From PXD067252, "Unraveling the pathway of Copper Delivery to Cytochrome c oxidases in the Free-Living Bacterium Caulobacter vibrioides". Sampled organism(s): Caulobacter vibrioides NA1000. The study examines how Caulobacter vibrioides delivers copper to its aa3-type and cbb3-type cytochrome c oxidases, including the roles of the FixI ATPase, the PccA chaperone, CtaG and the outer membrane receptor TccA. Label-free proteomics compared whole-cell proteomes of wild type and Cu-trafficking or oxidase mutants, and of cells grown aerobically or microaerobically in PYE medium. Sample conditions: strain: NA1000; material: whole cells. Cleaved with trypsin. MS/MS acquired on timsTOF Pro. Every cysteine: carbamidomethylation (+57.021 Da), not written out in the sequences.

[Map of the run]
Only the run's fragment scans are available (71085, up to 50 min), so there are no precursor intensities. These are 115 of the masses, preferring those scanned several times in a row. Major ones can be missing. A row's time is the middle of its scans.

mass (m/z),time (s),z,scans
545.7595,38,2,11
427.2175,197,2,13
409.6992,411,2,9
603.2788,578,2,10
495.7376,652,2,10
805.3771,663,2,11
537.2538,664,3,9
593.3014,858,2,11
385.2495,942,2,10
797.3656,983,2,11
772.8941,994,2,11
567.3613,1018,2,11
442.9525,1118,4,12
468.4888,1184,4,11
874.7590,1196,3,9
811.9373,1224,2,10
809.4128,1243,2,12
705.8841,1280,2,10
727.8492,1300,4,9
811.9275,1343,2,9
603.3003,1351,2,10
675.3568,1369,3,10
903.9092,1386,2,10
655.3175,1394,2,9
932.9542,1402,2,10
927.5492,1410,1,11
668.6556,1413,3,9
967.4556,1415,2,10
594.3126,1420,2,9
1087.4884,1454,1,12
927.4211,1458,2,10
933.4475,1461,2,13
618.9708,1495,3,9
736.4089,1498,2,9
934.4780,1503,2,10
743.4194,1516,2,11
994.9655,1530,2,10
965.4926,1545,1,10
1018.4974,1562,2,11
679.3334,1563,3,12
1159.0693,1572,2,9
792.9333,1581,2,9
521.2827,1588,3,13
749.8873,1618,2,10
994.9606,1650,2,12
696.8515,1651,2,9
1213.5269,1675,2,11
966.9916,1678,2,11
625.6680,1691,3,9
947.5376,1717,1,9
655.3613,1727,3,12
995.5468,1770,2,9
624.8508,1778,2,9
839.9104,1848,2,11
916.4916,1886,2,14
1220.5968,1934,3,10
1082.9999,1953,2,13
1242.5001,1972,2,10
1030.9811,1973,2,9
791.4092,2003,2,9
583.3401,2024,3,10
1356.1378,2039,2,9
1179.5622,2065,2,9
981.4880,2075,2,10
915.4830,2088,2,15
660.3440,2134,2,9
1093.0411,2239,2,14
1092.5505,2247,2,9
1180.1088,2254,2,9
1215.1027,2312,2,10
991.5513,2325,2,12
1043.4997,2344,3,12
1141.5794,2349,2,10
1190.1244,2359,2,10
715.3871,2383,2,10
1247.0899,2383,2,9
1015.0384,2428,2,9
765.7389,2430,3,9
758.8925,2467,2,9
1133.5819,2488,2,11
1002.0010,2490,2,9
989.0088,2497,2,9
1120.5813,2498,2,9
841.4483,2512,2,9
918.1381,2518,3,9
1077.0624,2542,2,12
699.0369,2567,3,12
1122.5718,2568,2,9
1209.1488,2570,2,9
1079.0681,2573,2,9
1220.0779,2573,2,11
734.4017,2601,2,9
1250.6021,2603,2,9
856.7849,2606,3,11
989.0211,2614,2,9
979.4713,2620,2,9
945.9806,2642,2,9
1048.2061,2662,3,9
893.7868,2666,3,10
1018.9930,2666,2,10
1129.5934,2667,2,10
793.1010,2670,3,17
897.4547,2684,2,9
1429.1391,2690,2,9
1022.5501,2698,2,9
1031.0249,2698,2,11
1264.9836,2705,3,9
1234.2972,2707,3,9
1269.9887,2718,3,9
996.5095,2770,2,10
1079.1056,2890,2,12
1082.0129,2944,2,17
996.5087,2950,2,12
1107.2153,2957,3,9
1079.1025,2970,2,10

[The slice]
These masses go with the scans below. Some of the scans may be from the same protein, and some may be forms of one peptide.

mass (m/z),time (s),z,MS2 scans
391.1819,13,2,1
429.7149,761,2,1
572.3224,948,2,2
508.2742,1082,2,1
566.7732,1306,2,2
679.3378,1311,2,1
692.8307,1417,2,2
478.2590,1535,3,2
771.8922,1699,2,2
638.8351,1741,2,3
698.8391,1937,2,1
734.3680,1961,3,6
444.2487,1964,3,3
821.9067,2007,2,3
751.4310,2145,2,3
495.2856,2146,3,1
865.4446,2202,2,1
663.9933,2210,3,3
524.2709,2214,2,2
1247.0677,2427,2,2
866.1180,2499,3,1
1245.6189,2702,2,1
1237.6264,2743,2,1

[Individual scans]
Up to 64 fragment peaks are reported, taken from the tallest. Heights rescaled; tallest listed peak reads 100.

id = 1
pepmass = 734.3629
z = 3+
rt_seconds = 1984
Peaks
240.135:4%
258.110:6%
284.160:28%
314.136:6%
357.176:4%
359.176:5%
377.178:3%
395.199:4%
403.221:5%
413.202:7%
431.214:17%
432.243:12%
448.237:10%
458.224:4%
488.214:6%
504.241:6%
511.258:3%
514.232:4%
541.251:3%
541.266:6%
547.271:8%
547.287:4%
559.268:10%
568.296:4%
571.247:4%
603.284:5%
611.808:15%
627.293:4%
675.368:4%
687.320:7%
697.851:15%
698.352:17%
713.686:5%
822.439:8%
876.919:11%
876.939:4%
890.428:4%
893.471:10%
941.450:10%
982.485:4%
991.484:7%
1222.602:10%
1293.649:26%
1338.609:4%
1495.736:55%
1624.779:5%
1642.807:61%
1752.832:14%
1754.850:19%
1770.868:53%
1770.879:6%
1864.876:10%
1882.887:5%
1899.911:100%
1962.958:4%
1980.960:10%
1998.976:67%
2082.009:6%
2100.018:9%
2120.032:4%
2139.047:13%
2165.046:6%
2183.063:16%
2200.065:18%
Fragment assignments: 432.243 = y4, 547.271 = y5, 675.368 = y6, 822.439 = y7, 893.471 = y8, 568.296 = y10++, 1222.602 = y11, 611.808 = y11++, 1293.649 = y12, 697.851 = y13++, 1495.736 = y14, 1642.807 = y15, 1770.868 = y16, 1899.911 = y17, 1998.976 = y18, 2100.018 = y19, 431.214 = b4, 559.268 = b5, 1624.779 = y15-H2O, 876.939 = y16-H2O++, 1882.887 = y17-NH3, 941.450 = y17-H2O++, 1980.960 = y18-H2O, 991.484 = y18-NH3++, 2082.009 = y19-H2O, 284.160 = b3-H2O, 413.202 = b4-H2O, 541.266 = b5-H2O, 890.428 = b8-H2O, 876.919 = b16-NH3++, 403.221 = a4, 258.110 = int(EQ), 357.176 = int(VEQ), 458.224 = int(TVEQ), 698.352 = y13++ isotope
Match: TTVEQFTTASNQAFKDGVEK
Confidence: confident, 99%
Other possibilities: none

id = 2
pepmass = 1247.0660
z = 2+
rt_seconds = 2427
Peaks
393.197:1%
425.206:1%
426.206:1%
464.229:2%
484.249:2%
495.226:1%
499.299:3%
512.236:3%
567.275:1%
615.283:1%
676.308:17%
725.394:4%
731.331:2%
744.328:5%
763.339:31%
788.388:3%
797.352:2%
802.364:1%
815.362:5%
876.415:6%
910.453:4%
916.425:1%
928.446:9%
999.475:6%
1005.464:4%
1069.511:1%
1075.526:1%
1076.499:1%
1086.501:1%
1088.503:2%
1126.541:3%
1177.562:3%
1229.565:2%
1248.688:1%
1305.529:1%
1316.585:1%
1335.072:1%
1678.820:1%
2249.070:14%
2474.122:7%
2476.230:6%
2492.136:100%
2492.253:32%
Fragment assignments: no assignments
Match: no reliable match
A peptide near this m/z would explain some peaks: DEPAVMTALASNDTAEISPDAMSR, 2+, precursor 1246.56. Ions: 464.229 = y4, 512.236 = b5, 676.308 = y6, 744.328 = b7, 763.339 = y7, 815.362 = b8, 928.446 = b9, 999.475 = b10, 1005.464 = y9, 1076.499 = y10

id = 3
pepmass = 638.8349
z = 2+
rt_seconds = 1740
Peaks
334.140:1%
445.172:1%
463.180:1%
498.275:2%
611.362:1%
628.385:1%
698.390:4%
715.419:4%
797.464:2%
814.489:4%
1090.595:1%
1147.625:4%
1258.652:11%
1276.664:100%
Fragment assignments: 628.385 = y5, 715.419 = y6, 814.489 = y7, 1090.595 = y9, 1147.625 = y10, 334.140 = b3, 463.180 = b4, 498.275 = y4-NH3, 611.362 = y5-NH3, 698.390 = y6-NH3, 797.464 = y7-NH3, 445.172 = b4-H2O, 1276.664 = precursor
Match: EGFEVSISRPR
Confidence: confident, 99%
Other possibilities: none

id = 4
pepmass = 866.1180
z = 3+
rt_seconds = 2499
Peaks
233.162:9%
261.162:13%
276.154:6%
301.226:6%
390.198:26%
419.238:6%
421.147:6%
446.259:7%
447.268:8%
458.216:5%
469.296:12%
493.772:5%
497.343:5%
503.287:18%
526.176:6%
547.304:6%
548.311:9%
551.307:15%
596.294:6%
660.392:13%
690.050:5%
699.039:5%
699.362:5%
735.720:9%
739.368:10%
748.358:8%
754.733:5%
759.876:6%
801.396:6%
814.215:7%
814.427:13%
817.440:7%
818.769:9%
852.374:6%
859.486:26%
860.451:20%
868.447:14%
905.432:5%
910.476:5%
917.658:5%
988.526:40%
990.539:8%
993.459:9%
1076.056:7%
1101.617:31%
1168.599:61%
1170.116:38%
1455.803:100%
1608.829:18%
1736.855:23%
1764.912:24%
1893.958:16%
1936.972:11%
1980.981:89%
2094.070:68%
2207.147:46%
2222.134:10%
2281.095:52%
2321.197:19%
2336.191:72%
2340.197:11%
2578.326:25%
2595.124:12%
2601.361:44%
Fragment assignments: 276.154 = y2, 446.259 = y4, 547.304 = y5, 660.392 = y6, 859.486 = y8, 988.526 = y9, 1101.617 = y10, 551.307 = y10++, 1455.803 = y13, 814.427 = y15++, 1764.912 = y16, 1893.958 = y17, 1980.981 = y18, 2094.070 = y19, 2207.147 = y20, 2336.191 = y21, 1168.599 = y21++, 261.162 = b2, 390.198 = b3, 503.287 = b4, 1608.829 = b14, 1936.972 = b17, 1076.056 = b19++, 2222.134 = b20, 2321.197 = b21, 739.368 = b13-H2O++, 233.162 = a2, 860.451 = precursor-NH3+++
Match: FLELLSEHGDPEKIEAQLTAVEK
Confidence: confident, 99%
Other possibilities: none

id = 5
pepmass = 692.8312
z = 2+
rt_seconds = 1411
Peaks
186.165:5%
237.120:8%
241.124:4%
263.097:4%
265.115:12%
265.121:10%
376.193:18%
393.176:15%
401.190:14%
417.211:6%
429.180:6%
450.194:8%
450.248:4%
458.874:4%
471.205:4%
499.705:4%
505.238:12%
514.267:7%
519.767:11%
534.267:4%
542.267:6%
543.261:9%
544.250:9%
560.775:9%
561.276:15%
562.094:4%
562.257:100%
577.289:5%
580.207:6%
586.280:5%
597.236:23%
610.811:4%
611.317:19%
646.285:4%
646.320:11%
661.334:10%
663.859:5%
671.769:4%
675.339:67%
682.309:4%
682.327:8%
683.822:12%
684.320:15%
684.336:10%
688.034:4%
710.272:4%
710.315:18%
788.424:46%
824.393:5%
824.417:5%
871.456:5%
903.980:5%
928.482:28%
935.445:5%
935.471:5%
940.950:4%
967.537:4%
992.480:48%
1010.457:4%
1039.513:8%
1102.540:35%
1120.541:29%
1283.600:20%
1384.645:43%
Fragment assignments: 376.193 = y3, 505.238 = y4, 562.257 = y5, 675.339 = y6, 788.424 = y7, 935.471 = y8, 992.480 = y9, 1120.541 = y10, 560.775 = y10++, 1283.600 = y11, 265.121 = b2, 393.176 = b3, 450.194 = b4, 597.236 = b5, 710.315 = b6, 544.250 = y5-H2O, 871.456 = y8-CH4SO, 928.482 = y9-CH4SO, 1102.540 = y10-H2O, 580.207 = b5-NH3, 646.320 = b6-CH4SO, 237.120 = a2, 682.327 = a6, 683.822 = precursor-H2O++, 684.320 = precursor-NH3++, 1384.645 = precursor
Match: TYQGM[Oxidation]IIGENSR
Confidence: confident, 99%
Other possibilities: none

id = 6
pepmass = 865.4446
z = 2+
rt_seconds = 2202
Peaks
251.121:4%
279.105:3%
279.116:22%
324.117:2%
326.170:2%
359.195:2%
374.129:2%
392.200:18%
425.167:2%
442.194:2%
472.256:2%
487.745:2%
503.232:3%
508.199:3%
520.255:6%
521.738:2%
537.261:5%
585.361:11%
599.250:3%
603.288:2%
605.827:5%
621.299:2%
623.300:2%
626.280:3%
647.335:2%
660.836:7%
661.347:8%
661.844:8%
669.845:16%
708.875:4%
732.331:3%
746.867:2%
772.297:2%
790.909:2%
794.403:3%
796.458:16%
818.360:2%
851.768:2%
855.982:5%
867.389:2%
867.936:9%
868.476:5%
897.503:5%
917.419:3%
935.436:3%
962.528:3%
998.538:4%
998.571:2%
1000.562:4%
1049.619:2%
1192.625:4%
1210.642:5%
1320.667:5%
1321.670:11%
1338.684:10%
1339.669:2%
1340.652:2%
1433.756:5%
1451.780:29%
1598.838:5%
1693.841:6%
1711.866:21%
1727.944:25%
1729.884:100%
Fragment assignments: 1338.684 = y11, 669.845 = y11++, 1451.780 = y12, 1598.838 = y13, 279.116 = b2, 392.200 = b3, 1340.652 = b11, 1320.667 = y11-H2O, 1321.670 = y11-NH3, 660.836 = y11-H2O++, 661.347 = y11-NH3++, 1433.756 = y12-H2O, 251.121 = a2, 1729.884 = precursor, 661.844 = y11-NH3++ isotope
Match: MFLSTFEKQLDSKR
Confidence: probable, 90%
Other possibilities: none

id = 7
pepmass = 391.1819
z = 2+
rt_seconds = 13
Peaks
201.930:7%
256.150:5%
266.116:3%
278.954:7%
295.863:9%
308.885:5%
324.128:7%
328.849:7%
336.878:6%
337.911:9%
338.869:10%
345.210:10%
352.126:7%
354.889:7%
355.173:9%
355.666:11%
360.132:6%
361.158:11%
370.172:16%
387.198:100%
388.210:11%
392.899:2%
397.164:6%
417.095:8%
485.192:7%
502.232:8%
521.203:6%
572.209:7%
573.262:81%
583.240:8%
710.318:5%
Fragment assignments: 387.198 = y3, 502.232 = y4, 573.262 = y5, 710.318 = y6, 355.666 = y6++, 370.172 = y3-NH3, 485.192 = y4-NH3, 324.128 = int(HAD)
Match: AHADPDR
Confidence: confident, 99%
Other possibilities: none

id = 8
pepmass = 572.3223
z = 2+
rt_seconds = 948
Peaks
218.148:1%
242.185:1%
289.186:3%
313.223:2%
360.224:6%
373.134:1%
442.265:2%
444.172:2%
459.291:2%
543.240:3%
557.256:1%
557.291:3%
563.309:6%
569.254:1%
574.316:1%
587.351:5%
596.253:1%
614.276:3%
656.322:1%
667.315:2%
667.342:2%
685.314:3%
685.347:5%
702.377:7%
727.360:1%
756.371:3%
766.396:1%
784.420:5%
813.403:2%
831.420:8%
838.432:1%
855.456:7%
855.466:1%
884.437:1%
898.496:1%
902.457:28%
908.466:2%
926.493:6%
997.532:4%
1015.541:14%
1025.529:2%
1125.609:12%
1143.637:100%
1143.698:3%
Fragment assignments: 218.148 = y2, 289.186 = y3, 360.224 = y4, 459.291 = y5, 587.351 = y6, 702.377 = y7, 831.420 = y8, 902.457 = y9, 1015.541 = y10, 242.185 = b2, 313.223 = b3, 442.265 = b4, 557.291 = b5, 685.347 = b6, 784.420 = b7, 855.456 = b8, 926.493 = b9, 997.532 = b10, 813.403 = y8-H2O, 667.342 = b6-H2O, 838.432 = b8-NH3, 898.496 = a9, 1143.637 = precursor, 373.134 = int(EDQ), 444.172 = int(AEDQ)
Match: KLAEDQVAAAK
Confidence: confident, 99%
Other possibilities: none

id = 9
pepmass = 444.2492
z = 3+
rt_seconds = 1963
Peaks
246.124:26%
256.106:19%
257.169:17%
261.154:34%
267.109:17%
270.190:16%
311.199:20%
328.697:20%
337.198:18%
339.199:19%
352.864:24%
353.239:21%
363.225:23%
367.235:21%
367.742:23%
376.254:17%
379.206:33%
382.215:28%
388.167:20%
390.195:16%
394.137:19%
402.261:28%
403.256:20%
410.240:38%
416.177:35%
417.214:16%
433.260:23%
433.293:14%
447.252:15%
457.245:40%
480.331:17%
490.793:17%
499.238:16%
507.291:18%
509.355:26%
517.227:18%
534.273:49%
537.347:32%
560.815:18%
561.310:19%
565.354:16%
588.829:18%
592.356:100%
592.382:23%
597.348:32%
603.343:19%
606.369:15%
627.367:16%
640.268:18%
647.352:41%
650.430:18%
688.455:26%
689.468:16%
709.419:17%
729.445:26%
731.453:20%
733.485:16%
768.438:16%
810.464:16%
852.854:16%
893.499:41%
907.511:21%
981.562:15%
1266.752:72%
Fragment assignments: 261.154 = y2, 534.273 = y4, 647.352 = y5, 507.291 = y8++, 592.356 = y10++, 893.499 = b8-CH4SO
Match: M[Oxidation]GLRPILCINK
Confidence: confident, 99%
Other possibilities: none

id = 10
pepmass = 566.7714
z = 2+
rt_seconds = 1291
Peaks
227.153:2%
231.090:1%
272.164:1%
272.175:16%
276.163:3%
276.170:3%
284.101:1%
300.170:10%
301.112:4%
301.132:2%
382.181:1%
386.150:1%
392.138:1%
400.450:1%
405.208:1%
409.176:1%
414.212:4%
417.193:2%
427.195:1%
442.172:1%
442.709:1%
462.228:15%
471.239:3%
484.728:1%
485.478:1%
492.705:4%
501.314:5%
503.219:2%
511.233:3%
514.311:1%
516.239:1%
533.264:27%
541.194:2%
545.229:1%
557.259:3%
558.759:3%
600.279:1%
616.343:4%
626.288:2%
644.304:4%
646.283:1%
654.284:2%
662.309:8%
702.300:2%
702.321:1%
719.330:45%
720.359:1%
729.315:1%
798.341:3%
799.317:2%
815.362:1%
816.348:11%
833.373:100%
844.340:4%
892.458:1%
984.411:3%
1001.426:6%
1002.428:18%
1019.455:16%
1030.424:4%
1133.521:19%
Fragment assignments: 276.170 = y2, 405.208 = y3, 462.228 = y4, 533.264 = y5, 662.309 = y6, 719.330 = y7, 833.373 = y8, 417.193 = y8++, 1019.455 = y9, 300.170 = b2, 414.212 = b3, 471.239 = b4, 600.279 = b5, 516.239 = y5-NH3, 644.304 = y6-H2O, 702.300 = y7-NH3, 815.362 = y8-H2O, 816.348 = y8-NH3, 1001.426 = y9-H2O, 1002.428 = y9-NH3, 654.284 = b6-NH3, 272.175 = a2, 301.112 = int(NGE)
Match: LWNGEAGETR
Confidence: confident, 99%
Other possibilities: none

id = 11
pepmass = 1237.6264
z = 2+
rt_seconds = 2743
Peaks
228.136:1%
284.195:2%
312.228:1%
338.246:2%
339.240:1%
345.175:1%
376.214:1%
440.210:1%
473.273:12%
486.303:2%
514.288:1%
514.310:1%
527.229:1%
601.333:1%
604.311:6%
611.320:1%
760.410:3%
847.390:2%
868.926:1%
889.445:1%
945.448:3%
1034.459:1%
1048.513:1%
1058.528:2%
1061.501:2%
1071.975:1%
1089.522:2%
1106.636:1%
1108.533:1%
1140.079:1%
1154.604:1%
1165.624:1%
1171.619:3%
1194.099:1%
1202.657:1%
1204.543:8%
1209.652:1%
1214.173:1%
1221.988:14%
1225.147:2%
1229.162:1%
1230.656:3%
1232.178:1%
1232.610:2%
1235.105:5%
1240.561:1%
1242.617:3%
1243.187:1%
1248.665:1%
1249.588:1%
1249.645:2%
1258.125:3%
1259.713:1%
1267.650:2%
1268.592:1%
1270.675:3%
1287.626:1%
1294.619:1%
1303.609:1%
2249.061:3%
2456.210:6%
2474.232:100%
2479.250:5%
Fragment assignments: 376.214 = y3, 473.273 = y4, 604.311 = y5, 760.410 = y7, 889.445 = y8, 1089.522 = y10, 1204.543 = y11, 1303.609 = y12, 284.195 = b3, 514.310 = b5, 945.448 = b9, 1058.528 = b10, 1171.619 = b11, 1270.675 = b12, 611.320 = b6-H2O, 2474.232 = precursor
Match: ILGMVDGCVLLVDAEEGVMPQTK
Confidence: confident, 99%
Other possibilities: none

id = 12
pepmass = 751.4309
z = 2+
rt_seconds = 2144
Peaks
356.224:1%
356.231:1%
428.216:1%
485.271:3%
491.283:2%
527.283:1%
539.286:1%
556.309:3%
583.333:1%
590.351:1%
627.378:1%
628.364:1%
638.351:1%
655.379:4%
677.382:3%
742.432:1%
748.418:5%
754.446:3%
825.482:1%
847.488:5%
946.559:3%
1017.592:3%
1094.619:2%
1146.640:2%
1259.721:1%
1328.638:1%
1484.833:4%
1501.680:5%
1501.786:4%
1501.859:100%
Fragment assignments: 491.283 = y5, 590.351 = y6, 677.382 = y7, 748.418 = y8, 847.488 = y9, 946.559 = y10, 1017.592 = y11, 1146.640 = y12, 1259.721 = y13, 356.231 = b3, 485.271 = b4, 556.309 = b5, 655.379 = b6, 754.446 = b7, 825.482 = b8, 539.286 = b5-NH3, 638.351 = b6-NH3, 1094.619 = b11-H2O, 583.333 = b12-H2O++, 742.432 = precursor-H2O++, 1501.859 = precursor, 428.216 = int(NLEA)
Match: KNLEAVVASVTAATK
Confidence: confident, 99%
Other possibilities: none

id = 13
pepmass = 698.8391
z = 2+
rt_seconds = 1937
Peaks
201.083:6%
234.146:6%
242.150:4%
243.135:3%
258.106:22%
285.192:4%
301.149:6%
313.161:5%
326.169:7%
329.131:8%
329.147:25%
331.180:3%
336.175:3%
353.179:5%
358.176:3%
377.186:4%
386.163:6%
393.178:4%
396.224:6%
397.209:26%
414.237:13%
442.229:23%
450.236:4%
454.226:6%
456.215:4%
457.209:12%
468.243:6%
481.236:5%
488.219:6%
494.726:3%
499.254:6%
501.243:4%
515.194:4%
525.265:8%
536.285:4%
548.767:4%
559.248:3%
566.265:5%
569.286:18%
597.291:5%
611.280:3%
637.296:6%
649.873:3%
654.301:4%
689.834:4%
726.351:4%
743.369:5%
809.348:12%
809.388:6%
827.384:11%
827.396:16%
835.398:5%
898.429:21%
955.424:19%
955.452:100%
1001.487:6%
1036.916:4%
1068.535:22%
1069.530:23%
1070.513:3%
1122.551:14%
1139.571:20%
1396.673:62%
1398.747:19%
Fragment assignments: 234.146 = y2, 397.209 = y3, 468.243 = y4, 827.396 = y7, 898.429 = y8, 955.452 = y9, 1068.535 = y10, 1139.571 = y11, 258.106 = b3, 329.147 = b4, 442.229 = b5, 499.254 = b6, 450.236 = y4-H2O, 809.388 = y7-H2O, 1122.551 = y11-NH3, 481.236 = b6-H2O, 301.149 = a4, 414.237 = a5, 689.834 = precursor-H2O++, 1396.673 = precursor, 242.150 = int(ALG), 1069.530 = y10 isotope
Match: GAEALGAET[Dehydrated]FAYSK
Confidence: possible, 55%
Other possibilities: GAEALGAE[Dehydrated]TFAYSK (unlikely, 25%); anything else (unlikely, 20%)
The fragments leave the site open.

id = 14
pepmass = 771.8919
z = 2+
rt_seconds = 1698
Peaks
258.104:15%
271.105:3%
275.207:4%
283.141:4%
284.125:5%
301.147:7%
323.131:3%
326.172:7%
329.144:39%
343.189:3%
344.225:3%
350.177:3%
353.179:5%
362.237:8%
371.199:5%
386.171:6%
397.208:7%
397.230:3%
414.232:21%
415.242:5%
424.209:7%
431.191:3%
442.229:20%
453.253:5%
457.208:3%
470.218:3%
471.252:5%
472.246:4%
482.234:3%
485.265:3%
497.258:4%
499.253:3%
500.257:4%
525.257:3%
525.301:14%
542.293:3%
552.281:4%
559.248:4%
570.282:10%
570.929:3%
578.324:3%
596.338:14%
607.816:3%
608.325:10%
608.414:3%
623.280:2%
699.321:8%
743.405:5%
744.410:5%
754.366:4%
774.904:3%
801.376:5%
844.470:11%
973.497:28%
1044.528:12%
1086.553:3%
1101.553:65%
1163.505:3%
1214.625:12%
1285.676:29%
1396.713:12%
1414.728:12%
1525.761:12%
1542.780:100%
Fragment assignments: 275.207 = y2, 362.237 = y3, 525.301 = y4, 596.338 = y5, 743.405 = y6, 844.470 = y7, 973.497 = y8, 1044.528 = y9, 1101.553 = y10, 1214.625 = y11, 607.816 = y11++, 1285.676 = y12, 1414.728 = y13, 258.104 = b3, 329.144 = b4, 442.229 = b5, 499.253 = b6, 570.282 = b7, 699.321 = b8, 344.225 = y3-H2O, 578.324 = y5-H2O, 1396.713 = y13-H2O, 552.281 = b7-H2O, 301.147 = a4, 414.232 = a5, 471.252 = a6, 542.293 = a7, 1542.780 = precursor
Match: GAEALGAETFAYSKK
Confidence: confident, 99%
Other possibilities: none

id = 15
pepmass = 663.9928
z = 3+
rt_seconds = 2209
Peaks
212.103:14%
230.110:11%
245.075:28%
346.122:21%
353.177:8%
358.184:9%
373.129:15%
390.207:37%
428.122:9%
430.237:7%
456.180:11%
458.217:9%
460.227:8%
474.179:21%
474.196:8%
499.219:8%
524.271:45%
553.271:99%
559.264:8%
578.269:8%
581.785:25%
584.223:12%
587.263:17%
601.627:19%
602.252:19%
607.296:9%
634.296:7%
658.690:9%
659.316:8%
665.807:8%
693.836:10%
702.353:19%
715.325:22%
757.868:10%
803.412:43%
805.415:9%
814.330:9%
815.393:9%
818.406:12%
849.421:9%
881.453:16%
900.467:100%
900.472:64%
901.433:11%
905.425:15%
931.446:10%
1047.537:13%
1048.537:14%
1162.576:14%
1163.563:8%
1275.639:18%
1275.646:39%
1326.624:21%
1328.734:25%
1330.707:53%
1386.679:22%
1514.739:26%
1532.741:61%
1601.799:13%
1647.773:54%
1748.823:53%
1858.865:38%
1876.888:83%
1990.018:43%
Fragment assignments: 390.207 = y4, 553.271 = y5, 803.412 = y7, 900.467 = y8, 1047.537 = y9, 524.271 = y9++, 1162.576 = y10, 581.785 = y10++, 1275.646 = y11, 702.353 = y12++, 1532.741 = y13, 1647.773 = y14, 1748.823 = y15, 1876.888 = y17, 458.217 = b5, 587.263 = b6, 715.325 = b7, 1386.679 = y12-NH3, 693.836 = y12-NH3++, 1514.739 = y13-H2O, 757.868 = y13-H2O++, 815.393 = y14-H2O++, 901.433 = y16-H2O++, 1858.865 = y17-H2O, 245.075 = int(DE), 346.122 = int(TDE), 474.179 = int(TDEQ), 1048.537 = y9 isotope
Match: IGATDEQLDFPHIYASGR
Confidence: confident, 99%
Other possibilities: none

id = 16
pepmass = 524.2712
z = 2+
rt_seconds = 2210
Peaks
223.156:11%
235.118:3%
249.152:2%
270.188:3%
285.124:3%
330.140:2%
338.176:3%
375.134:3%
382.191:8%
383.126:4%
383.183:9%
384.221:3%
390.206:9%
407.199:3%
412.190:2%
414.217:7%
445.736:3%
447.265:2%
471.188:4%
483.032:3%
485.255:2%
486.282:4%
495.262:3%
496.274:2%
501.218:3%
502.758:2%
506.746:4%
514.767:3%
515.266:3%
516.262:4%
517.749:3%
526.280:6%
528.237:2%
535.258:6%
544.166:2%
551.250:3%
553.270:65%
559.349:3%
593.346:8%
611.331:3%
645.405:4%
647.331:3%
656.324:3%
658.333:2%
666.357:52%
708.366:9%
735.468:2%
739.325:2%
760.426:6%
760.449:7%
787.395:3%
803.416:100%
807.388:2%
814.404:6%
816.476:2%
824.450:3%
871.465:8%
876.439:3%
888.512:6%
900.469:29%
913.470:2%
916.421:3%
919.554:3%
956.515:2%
Against scan 15, this peptide measures about 942.43 Da lighter. The peaks in common include scan 15's y4, y5, y7 and y8.
Fragment assignments: 390.206 = y4, 553.270 = y5, 666.357 = y6, 803.416 = y7, 900.469 = y8, 382.191 = b3, 495.262 = b4, 658.333 = b5, 535.258 = y5-H2O, 515.266 = precursor-H2O++, 235.118 = int(PH)
Match: FPHIYASGR
Confidence: confident, 98%
Other possibilities: none

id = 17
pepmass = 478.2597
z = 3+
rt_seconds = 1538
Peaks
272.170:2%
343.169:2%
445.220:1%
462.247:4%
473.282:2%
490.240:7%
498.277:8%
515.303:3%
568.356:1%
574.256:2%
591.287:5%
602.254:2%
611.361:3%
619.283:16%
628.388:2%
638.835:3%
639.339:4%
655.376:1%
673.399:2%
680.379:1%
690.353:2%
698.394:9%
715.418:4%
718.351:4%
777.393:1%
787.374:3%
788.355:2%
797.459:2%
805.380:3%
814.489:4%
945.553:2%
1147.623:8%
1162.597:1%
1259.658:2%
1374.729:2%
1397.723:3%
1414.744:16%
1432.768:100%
Relative to scan 3, this peptide measures about 156.10 Da heavier. Recurring here: scan 3's y5, y6, y7 and y10. Moved by the same mass: scan 3's b3 to 490.240 (b4 here), b4 to 619.283 (b5 here).
Fragment assignments: 272.170 = y2, 515.303 = y4, 628.388 = y5, 715.418 = y6, 814.489 = y7, 1147.623 = y10, 638.835 = y11++, 343.169 = b3, 490.240 = b4, 619.283 = b5, 718.351 = b6, 805.380 = b7, 498.277 = y4-NH3, 611.361 = y5-NH3, 698.394 = y6-NH3, 797.459 = y7-NH3, 602.254 = b5-NH3, 787.374 = b7-H2O, 788.355 = b7-NH3, 462.247 = a4, 591.287 = a5, 690.353 = a6, 777.393 = a7, 1432.768 = precursor
Match: REGFEVSISRPR
Confidence: confident, 99%
Other possibilities: none

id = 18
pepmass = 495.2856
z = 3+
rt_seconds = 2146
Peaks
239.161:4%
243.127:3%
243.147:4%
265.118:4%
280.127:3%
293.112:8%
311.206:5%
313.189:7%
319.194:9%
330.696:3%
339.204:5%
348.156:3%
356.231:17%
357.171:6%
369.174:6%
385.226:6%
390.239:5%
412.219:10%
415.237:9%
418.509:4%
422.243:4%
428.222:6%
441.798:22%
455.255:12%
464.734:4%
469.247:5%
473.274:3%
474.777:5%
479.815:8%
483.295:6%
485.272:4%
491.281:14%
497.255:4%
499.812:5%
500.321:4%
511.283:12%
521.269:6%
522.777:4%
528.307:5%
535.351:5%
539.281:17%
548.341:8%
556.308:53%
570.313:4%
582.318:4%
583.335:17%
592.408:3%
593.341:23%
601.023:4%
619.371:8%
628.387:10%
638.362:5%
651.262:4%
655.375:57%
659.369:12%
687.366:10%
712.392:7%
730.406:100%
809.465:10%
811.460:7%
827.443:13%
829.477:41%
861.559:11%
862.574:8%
Against scan 12, this peptide measures about 18.01 Da lighter. The peaks in common include that scan's b3, b4, b5, b6 and y5. Shifted by that mass: scan 12's y7 to 659.369, y8 to 730.406, y9 to 829.477.
Fragment assignments: 319.194 = y3, 390.239 = y4, 491.281 = y5, 659.369 = y7, 730.406 = y8, 829.477 = y9, 415.237 = y9++, 243.147 = b2, 356.231 = b3, 485.272 = b4, 556.308 = b5, 655.375 = b6, 583.335 = b12++, 473.274 = y5-H2O, 712.392 = y8-H2O, 811.460 = y9-H2O, 339.204 = b3-NH3, 539.281 = b5-NH3
Match: KNLEAVVAS[Dehydrated]VTAATK
Confidence: probable, 85%
Other possibilities: anything else (unlikely, 15%)

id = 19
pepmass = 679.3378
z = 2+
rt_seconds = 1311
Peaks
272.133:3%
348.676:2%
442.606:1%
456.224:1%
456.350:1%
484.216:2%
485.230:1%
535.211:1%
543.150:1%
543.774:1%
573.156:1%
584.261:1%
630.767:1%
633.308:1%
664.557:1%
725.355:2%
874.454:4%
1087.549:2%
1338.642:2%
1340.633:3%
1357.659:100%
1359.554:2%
Fragment assignments: 633.308 = y5, 874.454 = y8, 543.774 = y10++, 272.133 = b2, 484.216 = b4, 725.355 = b7, 1357.659 = precursor
Match: RDPDGLAAQVCR
Confidence: probable, 90%
Other possibilities: none

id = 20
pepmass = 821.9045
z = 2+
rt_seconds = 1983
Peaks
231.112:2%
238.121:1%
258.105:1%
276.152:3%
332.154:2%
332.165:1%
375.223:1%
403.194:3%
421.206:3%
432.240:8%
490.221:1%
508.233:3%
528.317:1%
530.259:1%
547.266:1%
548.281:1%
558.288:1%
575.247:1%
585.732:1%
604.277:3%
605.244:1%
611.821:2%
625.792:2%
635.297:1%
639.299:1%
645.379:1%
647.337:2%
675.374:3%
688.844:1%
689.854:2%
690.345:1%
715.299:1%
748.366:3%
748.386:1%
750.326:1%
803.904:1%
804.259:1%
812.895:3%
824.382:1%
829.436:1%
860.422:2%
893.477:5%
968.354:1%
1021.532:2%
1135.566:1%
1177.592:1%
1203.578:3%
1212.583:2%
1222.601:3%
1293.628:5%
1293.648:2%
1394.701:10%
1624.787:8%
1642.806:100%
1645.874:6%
Compared with scan 1, this peptide measures about 558.27 Da lighter. Shared peaks include that scan's y4, y5, y6, y8, y11 and y12.
Fragment assignments: 276.152 = y2, 375.223 = y3, 432.240 = y4, 547.266 = y5, 675.374 = y6, 893.477 = y8, 1021.532 = y9, 1135.566 = y10, 1222.601 = y11, 1293.648 = y12, 647.337 = y12++, 1394.701 = y13, 748.366 = y14++, 421.206 = b4, 508.233 = b5, 688.844 = y13-H2O++, 231.112 = b2-H2O, 332.165 = b3-H2O, 403.194 = b4-H2O, 490.221 = b5-H2O, 604.277 = b6-H2O, 625.792 = b12-H2O++, 812.895 = precursor-H2O++, 1642.806 = precursor
Match: FTTASNQAFKDGVEK
Confidence: confident, 99%
Other possibilities: none

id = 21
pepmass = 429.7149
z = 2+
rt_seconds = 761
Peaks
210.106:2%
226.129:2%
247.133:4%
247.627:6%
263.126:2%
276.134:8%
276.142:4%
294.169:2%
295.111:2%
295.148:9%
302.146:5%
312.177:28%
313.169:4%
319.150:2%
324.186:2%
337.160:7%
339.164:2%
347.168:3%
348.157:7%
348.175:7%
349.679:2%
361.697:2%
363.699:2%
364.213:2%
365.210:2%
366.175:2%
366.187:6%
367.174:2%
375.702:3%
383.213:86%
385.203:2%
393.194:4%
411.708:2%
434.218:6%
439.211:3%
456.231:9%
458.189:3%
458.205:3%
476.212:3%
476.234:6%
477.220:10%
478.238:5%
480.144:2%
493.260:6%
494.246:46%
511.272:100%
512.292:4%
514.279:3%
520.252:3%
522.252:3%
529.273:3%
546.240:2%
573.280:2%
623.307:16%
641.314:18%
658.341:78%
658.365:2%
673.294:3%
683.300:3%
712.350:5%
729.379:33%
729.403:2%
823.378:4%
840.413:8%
Fragment assignments: 312.177 = y2, 383.213 = y3, 511.272 = y4, 658.341 = y5, 729.379 = y6, 348.157 = b3, 476.212 = b4, 294.169 = y2-H2O, 295.148 = y2-NH3, 366.187 = y3-NH3, 493.260 = y4-H2O, 494.246 = y4-NH3, 247.627 = y4-NH3++, 641.314 = y5-NH3, 712.350 = y6-NH3, 458.205 = b4-H2O, 276.134 = int(FQ), 337.160 = int(QAH), 347.168 = int(AFQ)
Match: EAFQAHR
Confidence: confident, 99%
Other possibilities: none

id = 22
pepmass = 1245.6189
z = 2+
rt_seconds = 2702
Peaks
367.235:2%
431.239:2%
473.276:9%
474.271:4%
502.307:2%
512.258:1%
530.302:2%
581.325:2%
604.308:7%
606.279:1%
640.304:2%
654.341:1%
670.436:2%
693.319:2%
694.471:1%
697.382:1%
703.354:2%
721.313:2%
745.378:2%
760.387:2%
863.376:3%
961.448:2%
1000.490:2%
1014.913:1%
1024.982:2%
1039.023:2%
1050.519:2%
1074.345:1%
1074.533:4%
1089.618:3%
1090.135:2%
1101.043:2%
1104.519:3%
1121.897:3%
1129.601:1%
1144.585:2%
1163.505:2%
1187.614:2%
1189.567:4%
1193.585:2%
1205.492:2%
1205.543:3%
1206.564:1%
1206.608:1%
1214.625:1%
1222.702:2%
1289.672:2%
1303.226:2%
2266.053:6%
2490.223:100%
Relative to scan 11, this peptide measures about 15.98 Da heavier. Recurring here: scan 11's y4 and y5. Shifted by that mass: scan 11's b5 to 530.302, b9 to 961.448, b10 to 1074.533, b11 to 1187.614.
Fragment assignments: 473.276 = y4, 604.308 = y5, 431.239 = b4, 530.302 = b5, 961.448 = b9, 1074.533 = b10, 1187.614 = b11, 1000.490 = y9-H2O, 367.235 = b4-CH4SO, 502.307 = a5, 2490.223 = precursor
Match: ILGM[Oxidation]VDGCVLLVDAEEGVMPQTK
Confidence: probable, 90%
Other possibilities: none

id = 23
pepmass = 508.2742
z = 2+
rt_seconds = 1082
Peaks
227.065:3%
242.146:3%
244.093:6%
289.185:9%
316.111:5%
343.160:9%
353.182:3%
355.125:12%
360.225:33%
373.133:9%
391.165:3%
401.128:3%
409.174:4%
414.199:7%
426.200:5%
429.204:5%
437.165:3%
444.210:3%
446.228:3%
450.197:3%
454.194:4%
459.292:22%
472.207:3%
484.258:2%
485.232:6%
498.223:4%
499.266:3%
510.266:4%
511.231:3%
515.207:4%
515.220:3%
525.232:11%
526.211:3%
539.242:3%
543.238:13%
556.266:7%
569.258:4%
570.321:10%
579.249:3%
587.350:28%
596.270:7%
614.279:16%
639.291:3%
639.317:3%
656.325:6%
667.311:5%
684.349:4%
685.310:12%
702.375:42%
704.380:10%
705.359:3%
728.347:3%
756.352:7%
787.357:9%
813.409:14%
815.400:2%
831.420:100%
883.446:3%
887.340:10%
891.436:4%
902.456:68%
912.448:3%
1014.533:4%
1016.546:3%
Compared with scan 8, the neutral mass is about 128.10 Da lighter. Recurring here: scan 8's y3, y4, y5, y6, y7, y8 and y9. Moved by the same mass: that scan's b7 to 656.325 (b6 here).
Fragment assignments: 289.185 = y3, 360.225 = y4, 459.292 = y5, 587.350 = y6, 702.375 = y7, 831.420 = y8, 902.456 = y9, 656.325 = b6, 570.321 = y6-NH3, 813.409 = y8-H2O, 539.242 = b5-H2O, 639.291 = b6-NH3, 499.266 = precursor-H2O++, 244.093 = int(DQ), 343.160 = int(DQV), 355.125 = int(EDQ-H2O), 373.133 = int(EDQ), 414.199 = int(DQVA), 472.207 = int(EDQV)
Match: LAEDQVAAAK
Confidence: confident, 99%
Other possibilities: none

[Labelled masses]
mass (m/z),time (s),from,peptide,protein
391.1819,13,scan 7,AHADPDR,bipA
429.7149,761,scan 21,EAFQAHR,mraZ
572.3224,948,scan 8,KLAEDQVAAAK,"PHB granule-associated protein, phasin2 (A0A0H3CBK2)"
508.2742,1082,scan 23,LAEDQVAAAK,"PHB granule-associated protein, phasin2 (A0A0H3CBK2)"
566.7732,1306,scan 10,LWNGEAGETR,bipA
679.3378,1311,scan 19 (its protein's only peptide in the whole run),RDPDGLAAQVCR,Acetyltransferase (A0A0H3C7T6) (rests on one peptide)
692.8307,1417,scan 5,TYQGM[Oxidation]IIGENSR,bipA
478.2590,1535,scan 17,REGFEVSISRPR,bipA
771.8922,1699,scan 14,GAEALGAETFAYSKK,"PHB granule-associated protein, phasin2 (A0A0H3CBK2)"
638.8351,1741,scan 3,EGFEVSISRPR,bipA
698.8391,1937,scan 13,GAEALGAET[Dehydrated]FAYSK (uncertain),"PHB granule-associated protein, phasin2 (A0A0H3CBK2), if the peptide is right"
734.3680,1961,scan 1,TTVEQFTTASNQAFKDGVEK,"PHB granule-associated protein, phasin2 (A0A0H3CBK2)"
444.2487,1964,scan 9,M[Oxidation]GLRPILCINK,bipA
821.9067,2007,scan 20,FTTASNQAFKDGVEK,"PHB granule-associated protein, phasin2 (A0A0H3CBK2)"
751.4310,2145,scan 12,KNLEAVVASVTAATK,"PHB granule-associated protein, phasin2 (A0A0H3CBK2)"
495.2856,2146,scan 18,KNLEAVVAS[Dehydrated]VTAATK,"PHB granule-associated protein, phasin2 (A0A0H3CBK2)"
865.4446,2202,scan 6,MFLSTFEKQLDSKR,mraZ
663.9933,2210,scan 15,IGATDEQLDFPHIYASGR,bipA
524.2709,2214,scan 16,FPHIYASGR,bipA
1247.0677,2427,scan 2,no label,-
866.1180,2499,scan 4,FLELLSEHGDPEKIEAQLTAVEK,HAD superfamily hydrolase (A0A0H3CAA1)
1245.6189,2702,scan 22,ILGM[Oxidation]VDGCVLLVDAEEGVMPQTK,bipA
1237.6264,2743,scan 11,ILGMVDGCVLLVDAEEGVMPQTK,bipA

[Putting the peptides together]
- Scans 1, 8, 12, 14, 18, 20 and 23: 6 peptides of PHB granule-associated protein, phasin2 (CCNA_02242, A0A0H3CBK2). These scans cover residues 9-28 and 42-81 of its 144 residues. Scan 13 may belong here too.
- Scans 3, 5, 7, 9, 10, 11, 15, 16, 17 and 22: 9 peptides of Large ribosomal subunit assembly factor BipA (bipA, A0A0H3C6J8). These scans cover residues 62-71, 90-112, 121-131, 135-141, 153-170, 381-392 and 524-535 of its 610 residues.
- Scans 6 and 21: 2 peptides of Transcriptional regulator MraZ (mraZ, B8H0A3). These scans cover residues 1-14 and 122-128 of its 156 residues.